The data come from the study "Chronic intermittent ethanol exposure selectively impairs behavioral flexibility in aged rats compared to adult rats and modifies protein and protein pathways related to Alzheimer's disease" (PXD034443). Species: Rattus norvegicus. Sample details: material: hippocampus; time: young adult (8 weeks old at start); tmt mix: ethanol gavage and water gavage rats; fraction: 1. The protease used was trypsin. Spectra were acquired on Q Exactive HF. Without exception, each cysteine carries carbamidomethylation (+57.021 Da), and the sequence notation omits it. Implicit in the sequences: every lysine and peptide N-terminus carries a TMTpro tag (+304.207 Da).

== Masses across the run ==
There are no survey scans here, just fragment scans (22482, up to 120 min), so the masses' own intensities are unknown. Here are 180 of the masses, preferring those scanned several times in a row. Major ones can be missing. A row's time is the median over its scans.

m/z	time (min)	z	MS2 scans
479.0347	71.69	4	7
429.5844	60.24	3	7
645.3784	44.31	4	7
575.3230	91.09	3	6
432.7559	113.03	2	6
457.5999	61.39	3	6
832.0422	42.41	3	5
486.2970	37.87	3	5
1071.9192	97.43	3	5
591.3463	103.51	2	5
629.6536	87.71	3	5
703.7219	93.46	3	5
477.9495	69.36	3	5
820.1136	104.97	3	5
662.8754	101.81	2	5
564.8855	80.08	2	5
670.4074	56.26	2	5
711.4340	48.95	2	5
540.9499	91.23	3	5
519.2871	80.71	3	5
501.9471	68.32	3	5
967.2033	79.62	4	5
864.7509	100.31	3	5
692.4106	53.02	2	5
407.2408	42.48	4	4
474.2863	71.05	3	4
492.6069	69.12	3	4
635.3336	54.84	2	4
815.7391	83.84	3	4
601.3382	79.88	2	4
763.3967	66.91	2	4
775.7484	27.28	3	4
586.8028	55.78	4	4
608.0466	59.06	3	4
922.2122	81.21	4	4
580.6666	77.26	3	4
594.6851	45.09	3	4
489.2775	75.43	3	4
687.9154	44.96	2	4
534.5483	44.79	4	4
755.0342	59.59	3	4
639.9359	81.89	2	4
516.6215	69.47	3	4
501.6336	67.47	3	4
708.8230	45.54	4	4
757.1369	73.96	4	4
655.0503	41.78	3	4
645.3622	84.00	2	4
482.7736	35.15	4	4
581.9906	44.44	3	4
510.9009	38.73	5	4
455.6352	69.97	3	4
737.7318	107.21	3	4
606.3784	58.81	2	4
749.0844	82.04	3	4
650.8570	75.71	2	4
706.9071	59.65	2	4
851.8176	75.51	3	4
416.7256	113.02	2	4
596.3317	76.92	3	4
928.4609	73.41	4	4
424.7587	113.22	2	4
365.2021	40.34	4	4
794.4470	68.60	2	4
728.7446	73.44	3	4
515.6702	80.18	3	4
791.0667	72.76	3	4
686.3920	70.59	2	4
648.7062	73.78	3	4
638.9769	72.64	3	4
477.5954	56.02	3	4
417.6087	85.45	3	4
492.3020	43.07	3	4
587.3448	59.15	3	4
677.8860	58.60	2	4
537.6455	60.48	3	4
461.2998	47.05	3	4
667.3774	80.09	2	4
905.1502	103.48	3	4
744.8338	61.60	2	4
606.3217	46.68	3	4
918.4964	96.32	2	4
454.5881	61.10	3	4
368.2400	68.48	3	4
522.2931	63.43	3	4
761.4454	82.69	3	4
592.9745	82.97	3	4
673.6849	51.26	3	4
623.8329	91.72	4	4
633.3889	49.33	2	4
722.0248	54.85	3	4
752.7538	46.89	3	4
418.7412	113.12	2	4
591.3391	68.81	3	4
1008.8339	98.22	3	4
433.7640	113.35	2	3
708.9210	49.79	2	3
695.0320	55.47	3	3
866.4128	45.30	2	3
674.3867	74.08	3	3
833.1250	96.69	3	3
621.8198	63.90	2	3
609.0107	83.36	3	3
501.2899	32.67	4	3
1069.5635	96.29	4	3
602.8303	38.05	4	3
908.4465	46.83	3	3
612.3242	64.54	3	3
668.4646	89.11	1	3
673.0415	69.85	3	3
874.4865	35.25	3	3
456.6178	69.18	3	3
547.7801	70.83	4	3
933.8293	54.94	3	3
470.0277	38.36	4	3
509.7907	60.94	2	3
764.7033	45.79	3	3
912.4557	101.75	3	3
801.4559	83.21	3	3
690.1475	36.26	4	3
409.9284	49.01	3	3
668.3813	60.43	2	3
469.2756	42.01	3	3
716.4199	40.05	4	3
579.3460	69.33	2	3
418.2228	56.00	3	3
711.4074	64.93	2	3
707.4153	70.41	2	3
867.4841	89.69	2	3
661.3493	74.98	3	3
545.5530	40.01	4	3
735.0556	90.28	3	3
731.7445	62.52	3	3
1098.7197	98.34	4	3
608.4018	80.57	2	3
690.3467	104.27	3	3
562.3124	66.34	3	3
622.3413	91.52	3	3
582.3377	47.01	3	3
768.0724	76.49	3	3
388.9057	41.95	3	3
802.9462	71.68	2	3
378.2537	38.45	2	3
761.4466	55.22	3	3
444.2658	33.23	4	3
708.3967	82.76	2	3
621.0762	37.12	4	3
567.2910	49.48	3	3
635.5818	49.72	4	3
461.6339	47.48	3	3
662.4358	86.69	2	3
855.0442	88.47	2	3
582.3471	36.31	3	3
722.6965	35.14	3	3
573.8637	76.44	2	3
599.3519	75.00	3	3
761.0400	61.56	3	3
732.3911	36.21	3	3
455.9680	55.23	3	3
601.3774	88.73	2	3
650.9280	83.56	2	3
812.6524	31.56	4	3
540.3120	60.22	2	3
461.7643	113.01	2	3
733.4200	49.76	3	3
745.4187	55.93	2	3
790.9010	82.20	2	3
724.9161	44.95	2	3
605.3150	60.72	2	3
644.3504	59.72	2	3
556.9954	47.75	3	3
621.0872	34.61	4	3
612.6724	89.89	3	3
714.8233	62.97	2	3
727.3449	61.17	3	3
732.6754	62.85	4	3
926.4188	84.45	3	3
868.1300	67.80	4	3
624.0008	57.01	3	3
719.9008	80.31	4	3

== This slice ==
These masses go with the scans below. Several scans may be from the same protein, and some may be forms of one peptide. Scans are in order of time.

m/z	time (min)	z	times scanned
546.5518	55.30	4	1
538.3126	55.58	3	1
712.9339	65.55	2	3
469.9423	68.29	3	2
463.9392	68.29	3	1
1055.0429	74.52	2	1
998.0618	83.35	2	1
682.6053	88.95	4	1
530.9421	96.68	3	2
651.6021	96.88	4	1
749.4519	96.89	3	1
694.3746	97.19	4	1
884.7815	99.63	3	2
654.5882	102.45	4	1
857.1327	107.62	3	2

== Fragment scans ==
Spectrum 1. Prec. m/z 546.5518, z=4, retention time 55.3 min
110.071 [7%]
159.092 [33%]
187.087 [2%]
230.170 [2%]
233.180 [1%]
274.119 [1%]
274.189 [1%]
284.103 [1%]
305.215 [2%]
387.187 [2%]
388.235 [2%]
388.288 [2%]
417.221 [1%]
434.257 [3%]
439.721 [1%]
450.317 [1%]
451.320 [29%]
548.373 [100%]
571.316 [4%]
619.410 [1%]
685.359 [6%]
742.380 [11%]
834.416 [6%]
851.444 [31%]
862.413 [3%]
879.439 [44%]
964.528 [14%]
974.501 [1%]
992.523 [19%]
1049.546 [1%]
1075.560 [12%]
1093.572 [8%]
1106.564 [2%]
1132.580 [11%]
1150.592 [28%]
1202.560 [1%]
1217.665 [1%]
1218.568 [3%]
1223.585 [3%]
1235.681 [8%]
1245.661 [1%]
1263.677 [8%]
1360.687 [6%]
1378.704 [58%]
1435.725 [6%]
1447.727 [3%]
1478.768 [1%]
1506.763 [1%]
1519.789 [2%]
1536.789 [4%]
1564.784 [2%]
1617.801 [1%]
Possible sequences:
- EHNGHITGIDWAPK | firm, 99%
Protein: Actin-related protein 2/3 complex subunit 1A (Arpc1a, Q99PD4)
Peaks accounted for: H immonium (110.071); W immonium (159.092); tag ion (305.215); int(TGID) (387.187); b1 (434.257); y1 (451.320); y2 (548.373); b2 (571.316); y3 (619.410); b3 (685.359); b4 (742.380); a5 (851.444); b5-17 (862.413); b5 (879.439); a6 (964.528); b6 (992.523); b7-18 (1075.560); b7 (1093.572); b8-18 (1132.580); b8 (1150.592); a9 (1235.681); b9-18 (1245.661); b9 (1263.677); b10-18 (1360.687); b10 (1378.704); a11 (1536.789); b11 (1564.784); b12-18 (1617.801)

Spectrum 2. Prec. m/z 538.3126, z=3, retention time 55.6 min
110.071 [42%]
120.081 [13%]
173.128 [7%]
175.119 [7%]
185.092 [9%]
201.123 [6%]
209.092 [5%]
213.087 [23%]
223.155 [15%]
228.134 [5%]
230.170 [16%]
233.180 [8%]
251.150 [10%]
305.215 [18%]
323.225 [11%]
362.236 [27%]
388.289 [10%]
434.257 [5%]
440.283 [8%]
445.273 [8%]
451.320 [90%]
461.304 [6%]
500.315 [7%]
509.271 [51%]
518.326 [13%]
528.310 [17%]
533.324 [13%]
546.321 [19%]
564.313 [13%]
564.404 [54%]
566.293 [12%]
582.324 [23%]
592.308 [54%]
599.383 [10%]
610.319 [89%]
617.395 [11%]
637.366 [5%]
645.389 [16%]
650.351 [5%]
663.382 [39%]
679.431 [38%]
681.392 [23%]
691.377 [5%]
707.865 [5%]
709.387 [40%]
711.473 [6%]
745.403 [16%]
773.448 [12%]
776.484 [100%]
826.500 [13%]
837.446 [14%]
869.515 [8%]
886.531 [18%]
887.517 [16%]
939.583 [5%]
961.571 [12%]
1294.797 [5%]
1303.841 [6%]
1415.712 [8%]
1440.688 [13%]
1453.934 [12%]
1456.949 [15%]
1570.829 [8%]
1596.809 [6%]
Possible sequences:
- GM[Oxidation]TVQPDLK | firm, 99%
Protein: NIPA-like domain containing 3 (Nipal3, A0A8I5YC77)
Peaks accounted for: int(TV-28) (173.128); int(PD-28) (185.092); int(TV) (201.123); int(PD) (213.087); int(VQ) (228.134); tag ion (305.215); b1 (362.236); b2-64 (445.273); y1 (451.320); b2 (509.271); b3-64 (546.321); y2 (564.404); a3 (582.324); b3-18 (592.308); b3 (610.319); b4-64 (645.389); y3 (679.431); a4 (681.392); b4-18 (691.377); b4 (709.387); b5-64 (773.448); y4 (776.484); b5 (837.446); y5-18 (886.531); y5-17 (887.517)

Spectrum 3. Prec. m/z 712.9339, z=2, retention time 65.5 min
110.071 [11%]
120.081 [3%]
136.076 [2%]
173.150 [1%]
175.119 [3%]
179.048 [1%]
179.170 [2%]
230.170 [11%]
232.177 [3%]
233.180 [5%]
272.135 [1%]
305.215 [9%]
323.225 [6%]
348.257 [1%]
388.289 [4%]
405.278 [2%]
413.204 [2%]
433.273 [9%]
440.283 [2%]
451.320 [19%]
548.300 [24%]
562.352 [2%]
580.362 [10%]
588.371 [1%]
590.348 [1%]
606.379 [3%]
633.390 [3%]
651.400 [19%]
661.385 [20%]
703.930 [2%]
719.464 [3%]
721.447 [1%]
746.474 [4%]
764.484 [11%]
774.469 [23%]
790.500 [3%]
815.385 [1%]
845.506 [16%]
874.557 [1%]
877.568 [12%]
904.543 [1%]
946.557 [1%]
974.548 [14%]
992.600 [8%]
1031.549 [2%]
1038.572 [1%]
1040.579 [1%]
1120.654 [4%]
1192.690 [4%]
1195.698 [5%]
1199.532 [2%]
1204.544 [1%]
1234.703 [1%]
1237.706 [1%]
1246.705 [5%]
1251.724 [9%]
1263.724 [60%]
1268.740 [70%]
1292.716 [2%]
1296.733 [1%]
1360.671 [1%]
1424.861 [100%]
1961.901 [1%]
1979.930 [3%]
Possible sequences:
- QDLLAEK | firm, 99%
Protein: Guanine nucleotide-binding protein G(s) subunit alpha isoforms XLas (Gnas, Q63803)
Peaks accounted for: tag ion (305.215); a1 (405.278); b1 (433.273); y1 (451.320); b2 (548.300); y2-18 (562.352); y2 (580.362); a3 (633.390); y3 (651.400); b3 (661.385); prec-18(2+) (703.930); y4-18 (746.474); y4 (764.484); b4 (774.469); b5 (845.506); y5 (877.568); a6 (946.557); b6 (974.548); y6 (992.600); prec (1424.861)

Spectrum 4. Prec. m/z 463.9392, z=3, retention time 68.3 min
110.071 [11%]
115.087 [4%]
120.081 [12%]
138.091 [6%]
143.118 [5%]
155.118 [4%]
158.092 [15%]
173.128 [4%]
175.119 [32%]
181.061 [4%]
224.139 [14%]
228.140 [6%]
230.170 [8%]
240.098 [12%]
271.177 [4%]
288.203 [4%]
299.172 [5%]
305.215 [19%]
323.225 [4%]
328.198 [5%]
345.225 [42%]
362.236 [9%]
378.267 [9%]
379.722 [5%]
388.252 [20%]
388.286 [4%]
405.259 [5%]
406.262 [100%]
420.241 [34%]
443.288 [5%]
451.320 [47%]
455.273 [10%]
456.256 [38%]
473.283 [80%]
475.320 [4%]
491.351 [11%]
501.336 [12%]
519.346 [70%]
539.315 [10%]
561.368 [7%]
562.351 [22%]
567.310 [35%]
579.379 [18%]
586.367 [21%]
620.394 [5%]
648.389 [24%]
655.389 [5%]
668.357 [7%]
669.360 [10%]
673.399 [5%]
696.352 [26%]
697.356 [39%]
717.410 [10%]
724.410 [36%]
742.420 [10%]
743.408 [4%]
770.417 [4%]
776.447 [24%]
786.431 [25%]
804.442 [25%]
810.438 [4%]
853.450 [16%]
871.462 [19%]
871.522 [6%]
Possible sequences:
- TLES[Dehydrated]SIQGLR | good, 85%
Protein: Actin-related protein 2/3 complex subunit 1A (Arpc1a, Q99PD4)
Peaks accounted for: y1-17 (158.092); y1 (175.119); y2-17 (271.177); y2 (288.203); int(IQG) (299.172); tag ion (305.215); y3-17 (328.198); y3 (345.225); a1 (378.267); b1 (406.262); y4-18 (455.273); y4-17 (456.256); y4 (473.283); a2 (491.351); b2-18 (501.336); b2 (519.346); y5 (586.367); a3 (620.394); b3 (648.389); y6-18 (655.389); y6 (673.399); b4 (717.410); y7-18 (724.410); y7 (742.420); a5 (776.447); b5-18 (786.431); b5 (804.442); y8-18 (853.450); y8 (871.462)

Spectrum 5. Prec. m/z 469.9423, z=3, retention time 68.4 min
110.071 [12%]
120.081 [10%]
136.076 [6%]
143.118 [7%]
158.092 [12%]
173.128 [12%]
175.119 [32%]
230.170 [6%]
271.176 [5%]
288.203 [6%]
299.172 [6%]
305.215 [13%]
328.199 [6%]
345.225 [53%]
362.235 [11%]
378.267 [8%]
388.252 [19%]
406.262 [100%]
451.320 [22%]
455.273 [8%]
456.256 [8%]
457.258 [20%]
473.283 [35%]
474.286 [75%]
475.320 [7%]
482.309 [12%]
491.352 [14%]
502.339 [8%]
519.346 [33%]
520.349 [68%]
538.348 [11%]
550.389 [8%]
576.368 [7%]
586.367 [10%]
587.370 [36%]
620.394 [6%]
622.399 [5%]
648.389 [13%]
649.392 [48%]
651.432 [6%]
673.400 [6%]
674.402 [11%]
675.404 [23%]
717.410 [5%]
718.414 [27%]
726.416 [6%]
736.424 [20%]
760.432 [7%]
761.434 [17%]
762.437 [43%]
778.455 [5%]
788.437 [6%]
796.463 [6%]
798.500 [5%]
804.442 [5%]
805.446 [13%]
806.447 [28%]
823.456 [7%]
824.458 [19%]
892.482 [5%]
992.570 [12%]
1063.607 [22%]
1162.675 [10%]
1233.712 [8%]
Relative to scan 4, the neutral mass is about 18.01 Da heavier. Shared peaks include that scan's b2, b3, y1, y2, y3, y4, y5 and y6. Shifted by that mass: scan 4's y7 to 760.432.
Possible sequences:
- TLESSIQGLR | firm, 99%
Protein: Actin-related protein 2/3 complex subunit 1A (Arpc1a, Q99PD4)
Peaks accounted for: y1-17 (158.092); y1 (175.119); y2-17 (271.176); y2 (288.203); int(IQG) (299.172); tag ion (305.215); y3-17 (328.199); y3 (345.225); a1 (378.267); b1 (406.262); y4-18 (455.273); y4-17 (456.256); y4 (473.283); a2 (491.352); b2 (519.346); y5 (586.367); a3 (620.394); b3 (648.389); y6 (673.400); b4-18 (717.410); y7 (760.432); b5-18 (804.442); b9 (1233.712)

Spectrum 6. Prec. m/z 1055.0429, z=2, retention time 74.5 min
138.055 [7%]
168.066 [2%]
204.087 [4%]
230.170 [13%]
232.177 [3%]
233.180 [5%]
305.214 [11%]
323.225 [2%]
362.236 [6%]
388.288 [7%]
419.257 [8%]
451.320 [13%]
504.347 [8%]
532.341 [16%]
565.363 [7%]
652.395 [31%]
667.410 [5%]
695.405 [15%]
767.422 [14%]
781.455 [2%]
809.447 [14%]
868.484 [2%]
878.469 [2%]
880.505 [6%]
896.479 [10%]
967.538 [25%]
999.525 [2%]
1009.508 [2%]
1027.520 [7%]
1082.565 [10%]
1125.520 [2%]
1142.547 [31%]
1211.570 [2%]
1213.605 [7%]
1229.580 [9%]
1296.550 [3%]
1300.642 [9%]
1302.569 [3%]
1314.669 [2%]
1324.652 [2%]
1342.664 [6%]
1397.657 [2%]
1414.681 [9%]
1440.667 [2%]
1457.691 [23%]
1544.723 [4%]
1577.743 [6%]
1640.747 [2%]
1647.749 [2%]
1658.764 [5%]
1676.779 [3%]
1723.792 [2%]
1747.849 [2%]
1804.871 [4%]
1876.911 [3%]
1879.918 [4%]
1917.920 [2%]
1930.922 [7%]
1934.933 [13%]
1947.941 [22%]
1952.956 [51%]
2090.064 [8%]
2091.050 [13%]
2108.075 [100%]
Possible sequences:
- GGLYNSMDSLDSNK | firm, 99%
Protein: Disks large-associated protein 2 (Dlgap2, P97837)
Peaks accounted for: tag ion (305.214); b1 (362.236); b2 (419.257); y1 (451.320); a3 (504.347); b3 (532.341); y2 (565.363); y3 (652.395); a4 (667.410); b4 (695.405); y4 (767.422); a5 (781.455); b5 (809.447); a6 (868.484); b6-18 (878.469); y5 (880.505); b6 (896.479); y6 (967.538); a7 (999.525); b7-18 (1009.508); b7 (1027.520); y7 (1082.565); b8-17 (1125.520); b8 (1142.547); b9-18 (1211.570); y8 (1213.605); b9 (1229.580); y9 (1300.642); a10 (1314.669); b10-18 (1324.652); b10 (1342.664); y10-17 (1397.657); y10 (1414.681); b11-17 (1440.667); b11 (1457.691); b12 (1544.723); y11 (1577.743); b13-18 (1640.747); b13 (1658.764); y13 (1747.849)

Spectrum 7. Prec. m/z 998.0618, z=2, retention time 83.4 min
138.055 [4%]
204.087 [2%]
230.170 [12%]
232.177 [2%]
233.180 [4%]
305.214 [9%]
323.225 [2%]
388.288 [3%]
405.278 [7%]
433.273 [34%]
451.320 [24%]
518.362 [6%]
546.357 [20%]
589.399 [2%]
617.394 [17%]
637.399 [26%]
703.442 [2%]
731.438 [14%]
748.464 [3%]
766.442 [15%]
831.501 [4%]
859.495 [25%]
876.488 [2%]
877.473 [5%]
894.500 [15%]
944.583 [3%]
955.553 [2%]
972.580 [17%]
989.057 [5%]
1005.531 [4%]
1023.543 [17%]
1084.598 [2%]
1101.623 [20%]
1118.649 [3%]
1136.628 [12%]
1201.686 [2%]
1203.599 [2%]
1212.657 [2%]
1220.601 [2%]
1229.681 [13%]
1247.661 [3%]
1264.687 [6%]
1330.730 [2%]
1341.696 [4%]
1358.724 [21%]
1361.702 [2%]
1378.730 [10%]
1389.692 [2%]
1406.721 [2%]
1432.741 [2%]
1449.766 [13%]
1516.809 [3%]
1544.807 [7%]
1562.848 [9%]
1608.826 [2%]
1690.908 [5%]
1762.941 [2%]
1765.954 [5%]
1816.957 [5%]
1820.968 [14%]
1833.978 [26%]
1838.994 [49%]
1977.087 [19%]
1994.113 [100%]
Possible sequences:
- QIANQLEQEWK | firm, 99%
Protein: Triple functional domain protein (Trio, F1M0Z1)
Peaks accounted for: tag ion (305.214); a1 (405.278); b1 (433.273); y1 (451.320); a2 (518.362); b2 (546.357); a3 (589.399); b3 (617.394); y2 (637.399); a4 (703.442); b4 (731.438); y3 (766.442); a5 (831.501); b5 (859.495); y4-18 (876.488); y4-17 (877.473); y4 (894.500); a6 (944.583); b6-17 (955.553); b6 (972.580); prec-18(2+) (989.057); y5-18 (1005.531); y5 (1023.543); b7-17 (1084.598); b7 (1101.623); y6 (1136.628); a8 (1201.686); b8-17 (1212.657); b8 (1229.681); y7-17 (1247.661); y7 (1264.687); a9 (1330.730); b9-17 (1341.696); b9 (1358.724); y8-17 (1361.702); y8 (1378.730); y9-17 (1432.741); y9 (1449.766); a10 (1516.809); b10 (1544.807); y10 (1562.848)

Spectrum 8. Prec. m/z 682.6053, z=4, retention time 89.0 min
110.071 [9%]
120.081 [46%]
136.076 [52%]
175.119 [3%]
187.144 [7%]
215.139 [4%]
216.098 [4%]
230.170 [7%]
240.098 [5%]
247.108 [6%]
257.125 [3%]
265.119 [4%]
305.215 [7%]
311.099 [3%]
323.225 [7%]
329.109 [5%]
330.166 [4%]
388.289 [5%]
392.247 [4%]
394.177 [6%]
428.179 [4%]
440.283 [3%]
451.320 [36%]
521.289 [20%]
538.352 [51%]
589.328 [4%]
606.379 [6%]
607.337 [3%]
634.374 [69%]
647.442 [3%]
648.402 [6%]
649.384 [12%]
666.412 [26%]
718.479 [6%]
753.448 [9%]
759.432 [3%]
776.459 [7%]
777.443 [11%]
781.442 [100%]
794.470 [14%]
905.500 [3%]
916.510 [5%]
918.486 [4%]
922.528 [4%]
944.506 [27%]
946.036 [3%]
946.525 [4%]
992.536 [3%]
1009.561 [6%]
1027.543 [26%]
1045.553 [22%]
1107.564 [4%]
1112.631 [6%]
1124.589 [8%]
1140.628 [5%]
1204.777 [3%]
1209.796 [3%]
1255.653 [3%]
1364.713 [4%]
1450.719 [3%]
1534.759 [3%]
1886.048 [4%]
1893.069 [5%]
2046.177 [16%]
Possible sequences:
- SELFYTLN[Deamidated]GSSVDSQQQSK | good, 90%
Protein: Ubiquitin carboxyl-terminal hydrolase CYLD (Cyld, Q66H62)
Peaks accounted for: F immonium (120.081); Y immonium (136.076); int(TL-28) (187.144); int(TL) (215.139); int(SQ) (216.098); int(YT-18) (247.108); int(QQ) (257.125); int(YT) (265.119); tag ion (305.215); int(TLN[Deamidated]) (330.166); b1 (392.247); y1 (451.320); b2 (521.289); y2 (538.352); a3 (606.379); b3 (634.374); y3-18 (648.402); y3-17 (649.384); y3 (666.412); a4 (753.448); y4-18 (776.459); y4-17 (777.443); b4 (781.442); y4 (794.470); y5-17 (905.500); a5 (916.510); y5 (922.528); b5 (944.506); y6-17 (992.536); y6 (1009.561); b6-18 (1027.543); b6 (1045.553); y7-17 (1107.564); y7 (1124.589); b7-18 (1140.628); b8-18 (1255.653)

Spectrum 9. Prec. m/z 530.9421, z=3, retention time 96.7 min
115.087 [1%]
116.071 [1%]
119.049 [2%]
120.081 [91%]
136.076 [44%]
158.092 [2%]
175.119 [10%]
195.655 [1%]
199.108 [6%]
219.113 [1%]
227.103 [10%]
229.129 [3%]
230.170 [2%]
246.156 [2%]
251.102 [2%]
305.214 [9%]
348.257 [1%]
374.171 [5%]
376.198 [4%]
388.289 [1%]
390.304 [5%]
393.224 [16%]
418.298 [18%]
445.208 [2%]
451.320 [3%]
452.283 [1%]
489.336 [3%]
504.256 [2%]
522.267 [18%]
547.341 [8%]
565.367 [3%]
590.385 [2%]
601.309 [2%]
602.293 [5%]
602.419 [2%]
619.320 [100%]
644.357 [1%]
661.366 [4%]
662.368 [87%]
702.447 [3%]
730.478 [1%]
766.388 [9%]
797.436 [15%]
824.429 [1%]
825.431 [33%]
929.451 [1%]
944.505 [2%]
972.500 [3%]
Possible sequences:
- IEDYFPEFAR | firm, 99%
Protein: Guanine nucleotide-binding protein G(s) subunit alpha isoforms XLas (Gnas, Q63803)
Peaks accounted for: F immonium (120.081); Y immonium (136.076); y1-17 (158.092); y1 (175.119); int(PE-28) (199.108); int(FA) (219.113); int(PE) (227.103); y2-17 (229.129); y2 (246.156); tag ion (305.214); int(FPE) (374.171); y3-17 (376.198); a1 (390.304); y3 (393.224); b1 (418.298); int(PEFA) (445.208); y4-18 (504.256); y4 (522.267); b2 (547.341); y5-18 (601.309); y5-17 (602.293); y5 (619.320); b3-18 (644.357); b3 (662.368); y6 (766.388); a4 (797.436); b4 (825.431); y7 (929.451); a5 (944.505); b5 (972.500)

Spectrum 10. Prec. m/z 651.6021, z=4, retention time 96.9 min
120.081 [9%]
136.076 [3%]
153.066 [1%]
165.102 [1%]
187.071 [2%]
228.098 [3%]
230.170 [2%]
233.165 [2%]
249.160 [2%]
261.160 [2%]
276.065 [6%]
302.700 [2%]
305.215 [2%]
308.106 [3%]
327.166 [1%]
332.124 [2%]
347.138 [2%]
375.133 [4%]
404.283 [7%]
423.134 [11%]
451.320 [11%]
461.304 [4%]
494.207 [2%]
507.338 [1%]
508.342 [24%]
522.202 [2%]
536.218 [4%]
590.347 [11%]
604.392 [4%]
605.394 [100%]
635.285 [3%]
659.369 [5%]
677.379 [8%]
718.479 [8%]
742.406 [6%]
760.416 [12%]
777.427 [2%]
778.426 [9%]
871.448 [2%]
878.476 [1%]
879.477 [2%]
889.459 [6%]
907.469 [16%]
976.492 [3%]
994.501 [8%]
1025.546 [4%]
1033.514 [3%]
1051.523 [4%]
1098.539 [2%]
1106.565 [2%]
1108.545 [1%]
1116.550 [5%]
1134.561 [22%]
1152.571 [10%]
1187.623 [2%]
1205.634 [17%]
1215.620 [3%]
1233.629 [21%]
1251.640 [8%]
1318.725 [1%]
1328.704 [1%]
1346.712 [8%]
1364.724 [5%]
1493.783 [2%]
Possible sequences:
- VGESTESGTVIFCDVLPGK | firm, 99%
Protein: Ubiquitin carboxyl-terminal hydrolase CYLD (Cyld, Q66H62)
Peaks accounted for: F immonium (120.081); int(GE) (187.071); int(IF-28) (233.165); int(IF) (261.160); int(CD) (276.065); tag ion (305.215); int(FC) (308.106); int(CDV) (375.133); b1 (404.283); int(FCD) (423.134); y1 (451.320); b2 (461.304); y2 (508.342); int(FCDV) (522.202); int(IFCD) (536.218); b3 (590.347); y3 (605.394); b4-18 (659.369); b4 (677.379); y4 (718.479); b5-18 (760.416); b5 (778.426); a6 (879.477); b6-18 (889.459); b6 (907.469); b7-18 (976.492); b7 (994.501); b8-18 (1033.514); b8 (1051.523); b9-18 (1134.561); b9 (1152.571); b10-18 (1233.629); b10 (1251.640); b11-18 (1346.712); b11 (1364.724); b12-18 (1493.783)

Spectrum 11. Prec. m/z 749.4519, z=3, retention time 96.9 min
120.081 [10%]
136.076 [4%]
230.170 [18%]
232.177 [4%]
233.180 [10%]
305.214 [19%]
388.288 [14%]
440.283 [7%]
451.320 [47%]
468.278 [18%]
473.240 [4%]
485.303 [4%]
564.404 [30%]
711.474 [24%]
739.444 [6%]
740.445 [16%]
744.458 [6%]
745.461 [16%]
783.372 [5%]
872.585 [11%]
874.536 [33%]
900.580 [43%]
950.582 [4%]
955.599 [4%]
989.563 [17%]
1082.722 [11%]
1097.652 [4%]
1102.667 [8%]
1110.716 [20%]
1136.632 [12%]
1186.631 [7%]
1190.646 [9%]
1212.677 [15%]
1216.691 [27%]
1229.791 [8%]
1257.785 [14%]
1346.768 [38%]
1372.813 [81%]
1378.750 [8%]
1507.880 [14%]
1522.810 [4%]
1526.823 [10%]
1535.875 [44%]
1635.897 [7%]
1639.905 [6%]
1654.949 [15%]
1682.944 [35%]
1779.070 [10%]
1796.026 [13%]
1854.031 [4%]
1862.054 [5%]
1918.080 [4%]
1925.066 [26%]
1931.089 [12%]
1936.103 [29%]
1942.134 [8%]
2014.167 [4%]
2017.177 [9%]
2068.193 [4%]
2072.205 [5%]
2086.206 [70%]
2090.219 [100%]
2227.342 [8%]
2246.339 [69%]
Possible sequences:
- YKPLFDYFIK | firm, 99%
Protein: Isoleucine--tRNA ligase, cytoplasmic (Iars1, F1LS86)
Peaks accounted for: F immonium (120.081); Y immonium (136.076); tag ion (305.214); a1 (440.283); y1 (451.320); b1 (468.278); int(PLFD) (473.240); y2 (564.404); y3 (711.474); int(PLFDYF) (783.372); a2 (872.585); y4 (874.536); b2 (900.580); y5 (989.563); a4 (1082.722); b4 (1110.716); y6 (1136.632); a5 (1229.791); b5 (1257.785); y8 (1346.768); b6 (1372.813); a7 (1507.880); b7 (1535.875); a8 (1654.949); b8 (1682.944); y9 (1779.070); b9 (1796.026); prec (2246.339)

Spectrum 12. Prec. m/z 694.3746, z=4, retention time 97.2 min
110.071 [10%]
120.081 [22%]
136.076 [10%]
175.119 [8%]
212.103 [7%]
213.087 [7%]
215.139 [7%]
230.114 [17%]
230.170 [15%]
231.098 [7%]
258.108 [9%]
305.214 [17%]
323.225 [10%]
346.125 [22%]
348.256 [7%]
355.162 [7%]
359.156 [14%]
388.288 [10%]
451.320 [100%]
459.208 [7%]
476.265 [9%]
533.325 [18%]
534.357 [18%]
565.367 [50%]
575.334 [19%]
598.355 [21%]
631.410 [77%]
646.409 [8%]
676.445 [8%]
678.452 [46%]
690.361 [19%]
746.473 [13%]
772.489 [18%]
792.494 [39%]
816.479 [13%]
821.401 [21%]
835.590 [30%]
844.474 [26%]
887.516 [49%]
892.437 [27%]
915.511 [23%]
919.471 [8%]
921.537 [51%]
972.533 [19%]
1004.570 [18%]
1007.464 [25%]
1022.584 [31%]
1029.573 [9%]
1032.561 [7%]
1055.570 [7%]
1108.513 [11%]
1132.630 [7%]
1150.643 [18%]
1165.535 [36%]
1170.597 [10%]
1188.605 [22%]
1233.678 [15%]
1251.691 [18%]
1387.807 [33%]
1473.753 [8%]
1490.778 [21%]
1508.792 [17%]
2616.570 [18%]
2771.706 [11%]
Possible sequences:
- LFLNETQTQEITEDIPM[Oxidation]K | firm, 99%
Protein: Isoleucine--tRNA ligase, cytoplasmic (Iars1, F1LS86)
Peaks accounted for: F immonium (120.081); tag ion (305.214); int(TED) (346.125); int(ETQ) (359.156); y1 (451.320); int(ITED) (459.208); y2-64 (534.357); b2 (565.367); y2 (598.355); y3-64 (631.410); b3 (678.452); b4 (792.494); b5 (921.537); b6-18 (1004.570); b6 (1022.584); b7-18 (1132.630); b7 (1150.643); b8-18 (1233.678); b8 (1251.691); b10-18 (1490.778); b10 (1508.792)

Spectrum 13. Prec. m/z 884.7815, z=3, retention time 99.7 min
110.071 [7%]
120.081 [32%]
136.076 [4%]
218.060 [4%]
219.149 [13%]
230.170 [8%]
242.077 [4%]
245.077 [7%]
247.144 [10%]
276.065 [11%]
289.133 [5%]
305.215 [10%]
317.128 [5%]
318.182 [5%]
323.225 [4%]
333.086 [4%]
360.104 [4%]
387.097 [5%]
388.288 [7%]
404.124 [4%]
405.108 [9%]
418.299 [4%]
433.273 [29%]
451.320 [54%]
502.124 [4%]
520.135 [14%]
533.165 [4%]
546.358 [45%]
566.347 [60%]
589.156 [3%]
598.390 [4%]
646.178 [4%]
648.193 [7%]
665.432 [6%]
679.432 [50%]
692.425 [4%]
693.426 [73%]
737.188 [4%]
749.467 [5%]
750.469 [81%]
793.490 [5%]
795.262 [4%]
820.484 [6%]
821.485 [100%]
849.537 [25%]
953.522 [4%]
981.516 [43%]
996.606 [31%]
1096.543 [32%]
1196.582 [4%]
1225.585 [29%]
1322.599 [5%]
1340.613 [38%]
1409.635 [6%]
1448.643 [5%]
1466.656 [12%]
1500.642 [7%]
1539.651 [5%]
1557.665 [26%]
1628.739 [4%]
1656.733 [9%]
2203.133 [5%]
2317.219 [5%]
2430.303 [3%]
Possible sequences:
- QLFQCDEDCGVFVALDK | firm, 99%
Protein: Ubiquitin carboxyl-terminal hydrolase CYLD (Cyld, Q66H62)
Peaks accounted for: F immonium (120.081); int(CG) (218.060); int(VF-28) (219.149); int(DE) (245.077); int(VF) (247.144); int(CD) (276.065); tag ion (305.215); int(CGV) (317.128); int(FVA) (318.182); int(DCG) (333.086); int(DED) (360.104); int(CDE-18) (387.097); int(QCD) (404.124); int(CDE) (405.108); b1 (433.273); y1 (451.320); int(CDED) (520.135); int(QCDE) (533.165); b2 (546.358); y2 (566.347); a3 (665.432); y3 (679.432); b3 (693.426); y4 (750.469); a4 (793.490); b4 (821.485); y5 (849.537); a5 (953.522); b5 (981.516); y6 (996.606); b6 (1096.543); b7 (1225.585); b8-18 (1322.599); b8 (1340.613); b9 (1500.642); b10-18 (1539.651); b10 (1557.665); a11 (1628.739); b11 (1656.733)

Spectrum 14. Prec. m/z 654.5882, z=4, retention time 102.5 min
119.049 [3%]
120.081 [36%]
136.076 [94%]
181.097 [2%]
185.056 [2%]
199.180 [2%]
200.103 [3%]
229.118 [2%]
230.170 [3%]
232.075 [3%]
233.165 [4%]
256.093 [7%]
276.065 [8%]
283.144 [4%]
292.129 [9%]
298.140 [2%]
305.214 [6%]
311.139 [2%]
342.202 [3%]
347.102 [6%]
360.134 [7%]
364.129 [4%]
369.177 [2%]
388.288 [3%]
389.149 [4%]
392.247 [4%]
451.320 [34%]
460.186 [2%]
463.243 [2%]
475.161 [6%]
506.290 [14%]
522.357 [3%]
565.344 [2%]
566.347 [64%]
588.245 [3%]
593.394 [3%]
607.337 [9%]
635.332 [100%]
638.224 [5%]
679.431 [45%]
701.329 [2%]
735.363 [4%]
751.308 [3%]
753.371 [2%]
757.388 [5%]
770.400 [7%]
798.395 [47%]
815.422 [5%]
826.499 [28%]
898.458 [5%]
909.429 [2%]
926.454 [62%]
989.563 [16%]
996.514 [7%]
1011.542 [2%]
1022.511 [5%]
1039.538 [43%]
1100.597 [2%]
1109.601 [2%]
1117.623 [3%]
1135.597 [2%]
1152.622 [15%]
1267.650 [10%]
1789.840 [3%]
Possible sequences:
- SNEYQLIDCAQYFLDK | firm, 99%
Protein: Guanine nucleotide-binding protein G(s) subunit alpha isoforms XLas (Gnas, Q63803)
Peaks accounted for: F immonium (120.081); Y immonium (136.076); int(AQ) (200.103); int(ID) (229.118); int(CA) (232.075); int(DC) (276.065); int(YF-28) (283.144); int(YQ) (292.129); tag ion (305.214); int(YF) (311.139); int(LID) (342.202); int(DCA) (347.102); int(CAQ) (360.134); int(IDC) (389.149); b1 (392.247); y1 (451.320); int(IDCA) (460.186); int(DCAQ) (475.161); b2 (506.290); y2 (566.347); a3 (607.337); b3 (635.332); y3 (679.431); a4 (770.400); b4 (798.395); y4 (826.499); a5 (898.458); b5-17 (909.429); b5 (926.454); y5 (989.563); a6 (1011.542); b6-17 (1022.511); b6 (1039.538); y6-17 (1100.597); y6 (1117.623); b7-17 (1135.597); b7 (1152.622); b8 (1267.650); b12 (1789.840)

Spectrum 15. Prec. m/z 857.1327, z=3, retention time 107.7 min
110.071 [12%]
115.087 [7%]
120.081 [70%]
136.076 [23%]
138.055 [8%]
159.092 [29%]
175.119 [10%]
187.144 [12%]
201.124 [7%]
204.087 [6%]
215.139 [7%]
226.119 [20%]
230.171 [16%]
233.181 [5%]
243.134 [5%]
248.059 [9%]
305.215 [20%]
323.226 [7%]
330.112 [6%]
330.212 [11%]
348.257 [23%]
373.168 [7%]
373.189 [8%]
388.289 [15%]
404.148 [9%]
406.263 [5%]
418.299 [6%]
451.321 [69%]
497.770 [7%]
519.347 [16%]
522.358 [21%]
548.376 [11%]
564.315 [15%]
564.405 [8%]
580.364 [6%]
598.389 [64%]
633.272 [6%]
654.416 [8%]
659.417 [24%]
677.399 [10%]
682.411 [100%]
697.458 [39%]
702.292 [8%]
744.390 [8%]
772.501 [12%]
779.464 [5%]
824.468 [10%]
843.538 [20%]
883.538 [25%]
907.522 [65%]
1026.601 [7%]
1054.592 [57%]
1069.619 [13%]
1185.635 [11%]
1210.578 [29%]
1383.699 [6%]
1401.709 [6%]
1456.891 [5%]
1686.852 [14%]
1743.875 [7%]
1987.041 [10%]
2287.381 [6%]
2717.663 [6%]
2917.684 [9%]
Possible sequences:
- TLYPQFMESVWWVFK | firm, 99%
Protein: Isoleucine--tRNA ligase, cytoplasmic (Iars1, F1LS86)
Peaks accounted for: F immonium (120.081); Y immonium (136.076); W immonium (159.092); int(PQ) (226.119); tag ion (305.215); int(WW) (373.168); int(PQF) (373.189); b1 (406.263); y1 (451.321); b2 (519.347); y2 (598.389); int(PQFME) (633.272); a3 (654.416); b3 (682.411); y3 (697.458); b4 (779.464); y4 (883.538); b5 (907.522); a6 (1026.601); b6 (1054.592); y5 (1069.619); b7 (1185.635); b9-18 (1383.699); b9 (1401.709); b11 (1686.852)

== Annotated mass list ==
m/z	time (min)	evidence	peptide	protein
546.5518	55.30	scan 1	EHNGHITGIDWAPK	Arpc1a
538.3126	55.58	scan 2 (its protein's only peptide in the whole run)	GM[Oxidation]TVQPDLK	Nipal3 (rests on one peptide)
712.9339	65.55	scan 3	QDLLAEK	Gnas
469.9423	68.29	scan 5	TLESSIQGLR	Arpc1a
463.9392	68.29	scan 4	TLES[Dehydrated]SIQGLR	Arpc1a
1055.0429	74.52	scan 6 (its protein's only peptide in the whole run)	GGLYNSMDSLDSNK	Dlgap2 (rests on one peptide)
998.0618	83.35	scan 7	QIANQLEQEWK	Trio
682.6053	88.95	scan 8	SELFYTLN[Deamidated]GSSVDSQQQSK	Cyld
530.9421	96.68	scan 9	IEDYFPEFAR	Gnas
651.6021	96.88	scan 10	VGESTESGTVIFCDVLPGK	Cyld
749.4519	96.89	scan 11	YKPLFDYFIK	Iars1
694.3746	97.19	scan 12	LFLNETQTQEITEDIPM[Oxidation]K	Iars1
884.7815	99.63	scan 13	QLFQCDEDCGVFVALDK	Cyld
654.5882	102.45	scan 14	SNEYQLIDCAQYFLDK	Gnas
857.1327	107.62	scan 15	TLYPQFMESVWWVFK	Iars1

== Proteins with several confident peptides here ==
- Scans 1, 4 and 5: 2 peptides of Actin-related protein 2/3 complex subunit 1A (Arpc1a, Q99PD4). These scans cover residues 50-63 and 359-368 of its 370 residues.
- Scans 3, 9 and 14: 3 peptides of Guanine nucleotide-binding protein G(s) subunit alpha isoforms XLas (Gnas, Q63803). These scans cover residues 916-931, 1044-1050 and 1058-1067 of its 1144 residues.
- Scans 8, 10 and 13: 3 peptides of Ubiquitin carboxyl-terminal hydrolase CYLD (Cyld, Q66H62). These scans cover residues 185-201, 240-258 and 349-367 of its 953 residues.
- Scans 11, 12 and 15: 3 peptides of Isoleucine--tRNA ligase, cytoplasmic (Iars1, F1LS86). These scans cover residues 150-164, 289-298 and 1227-1244 of its 1262 residues.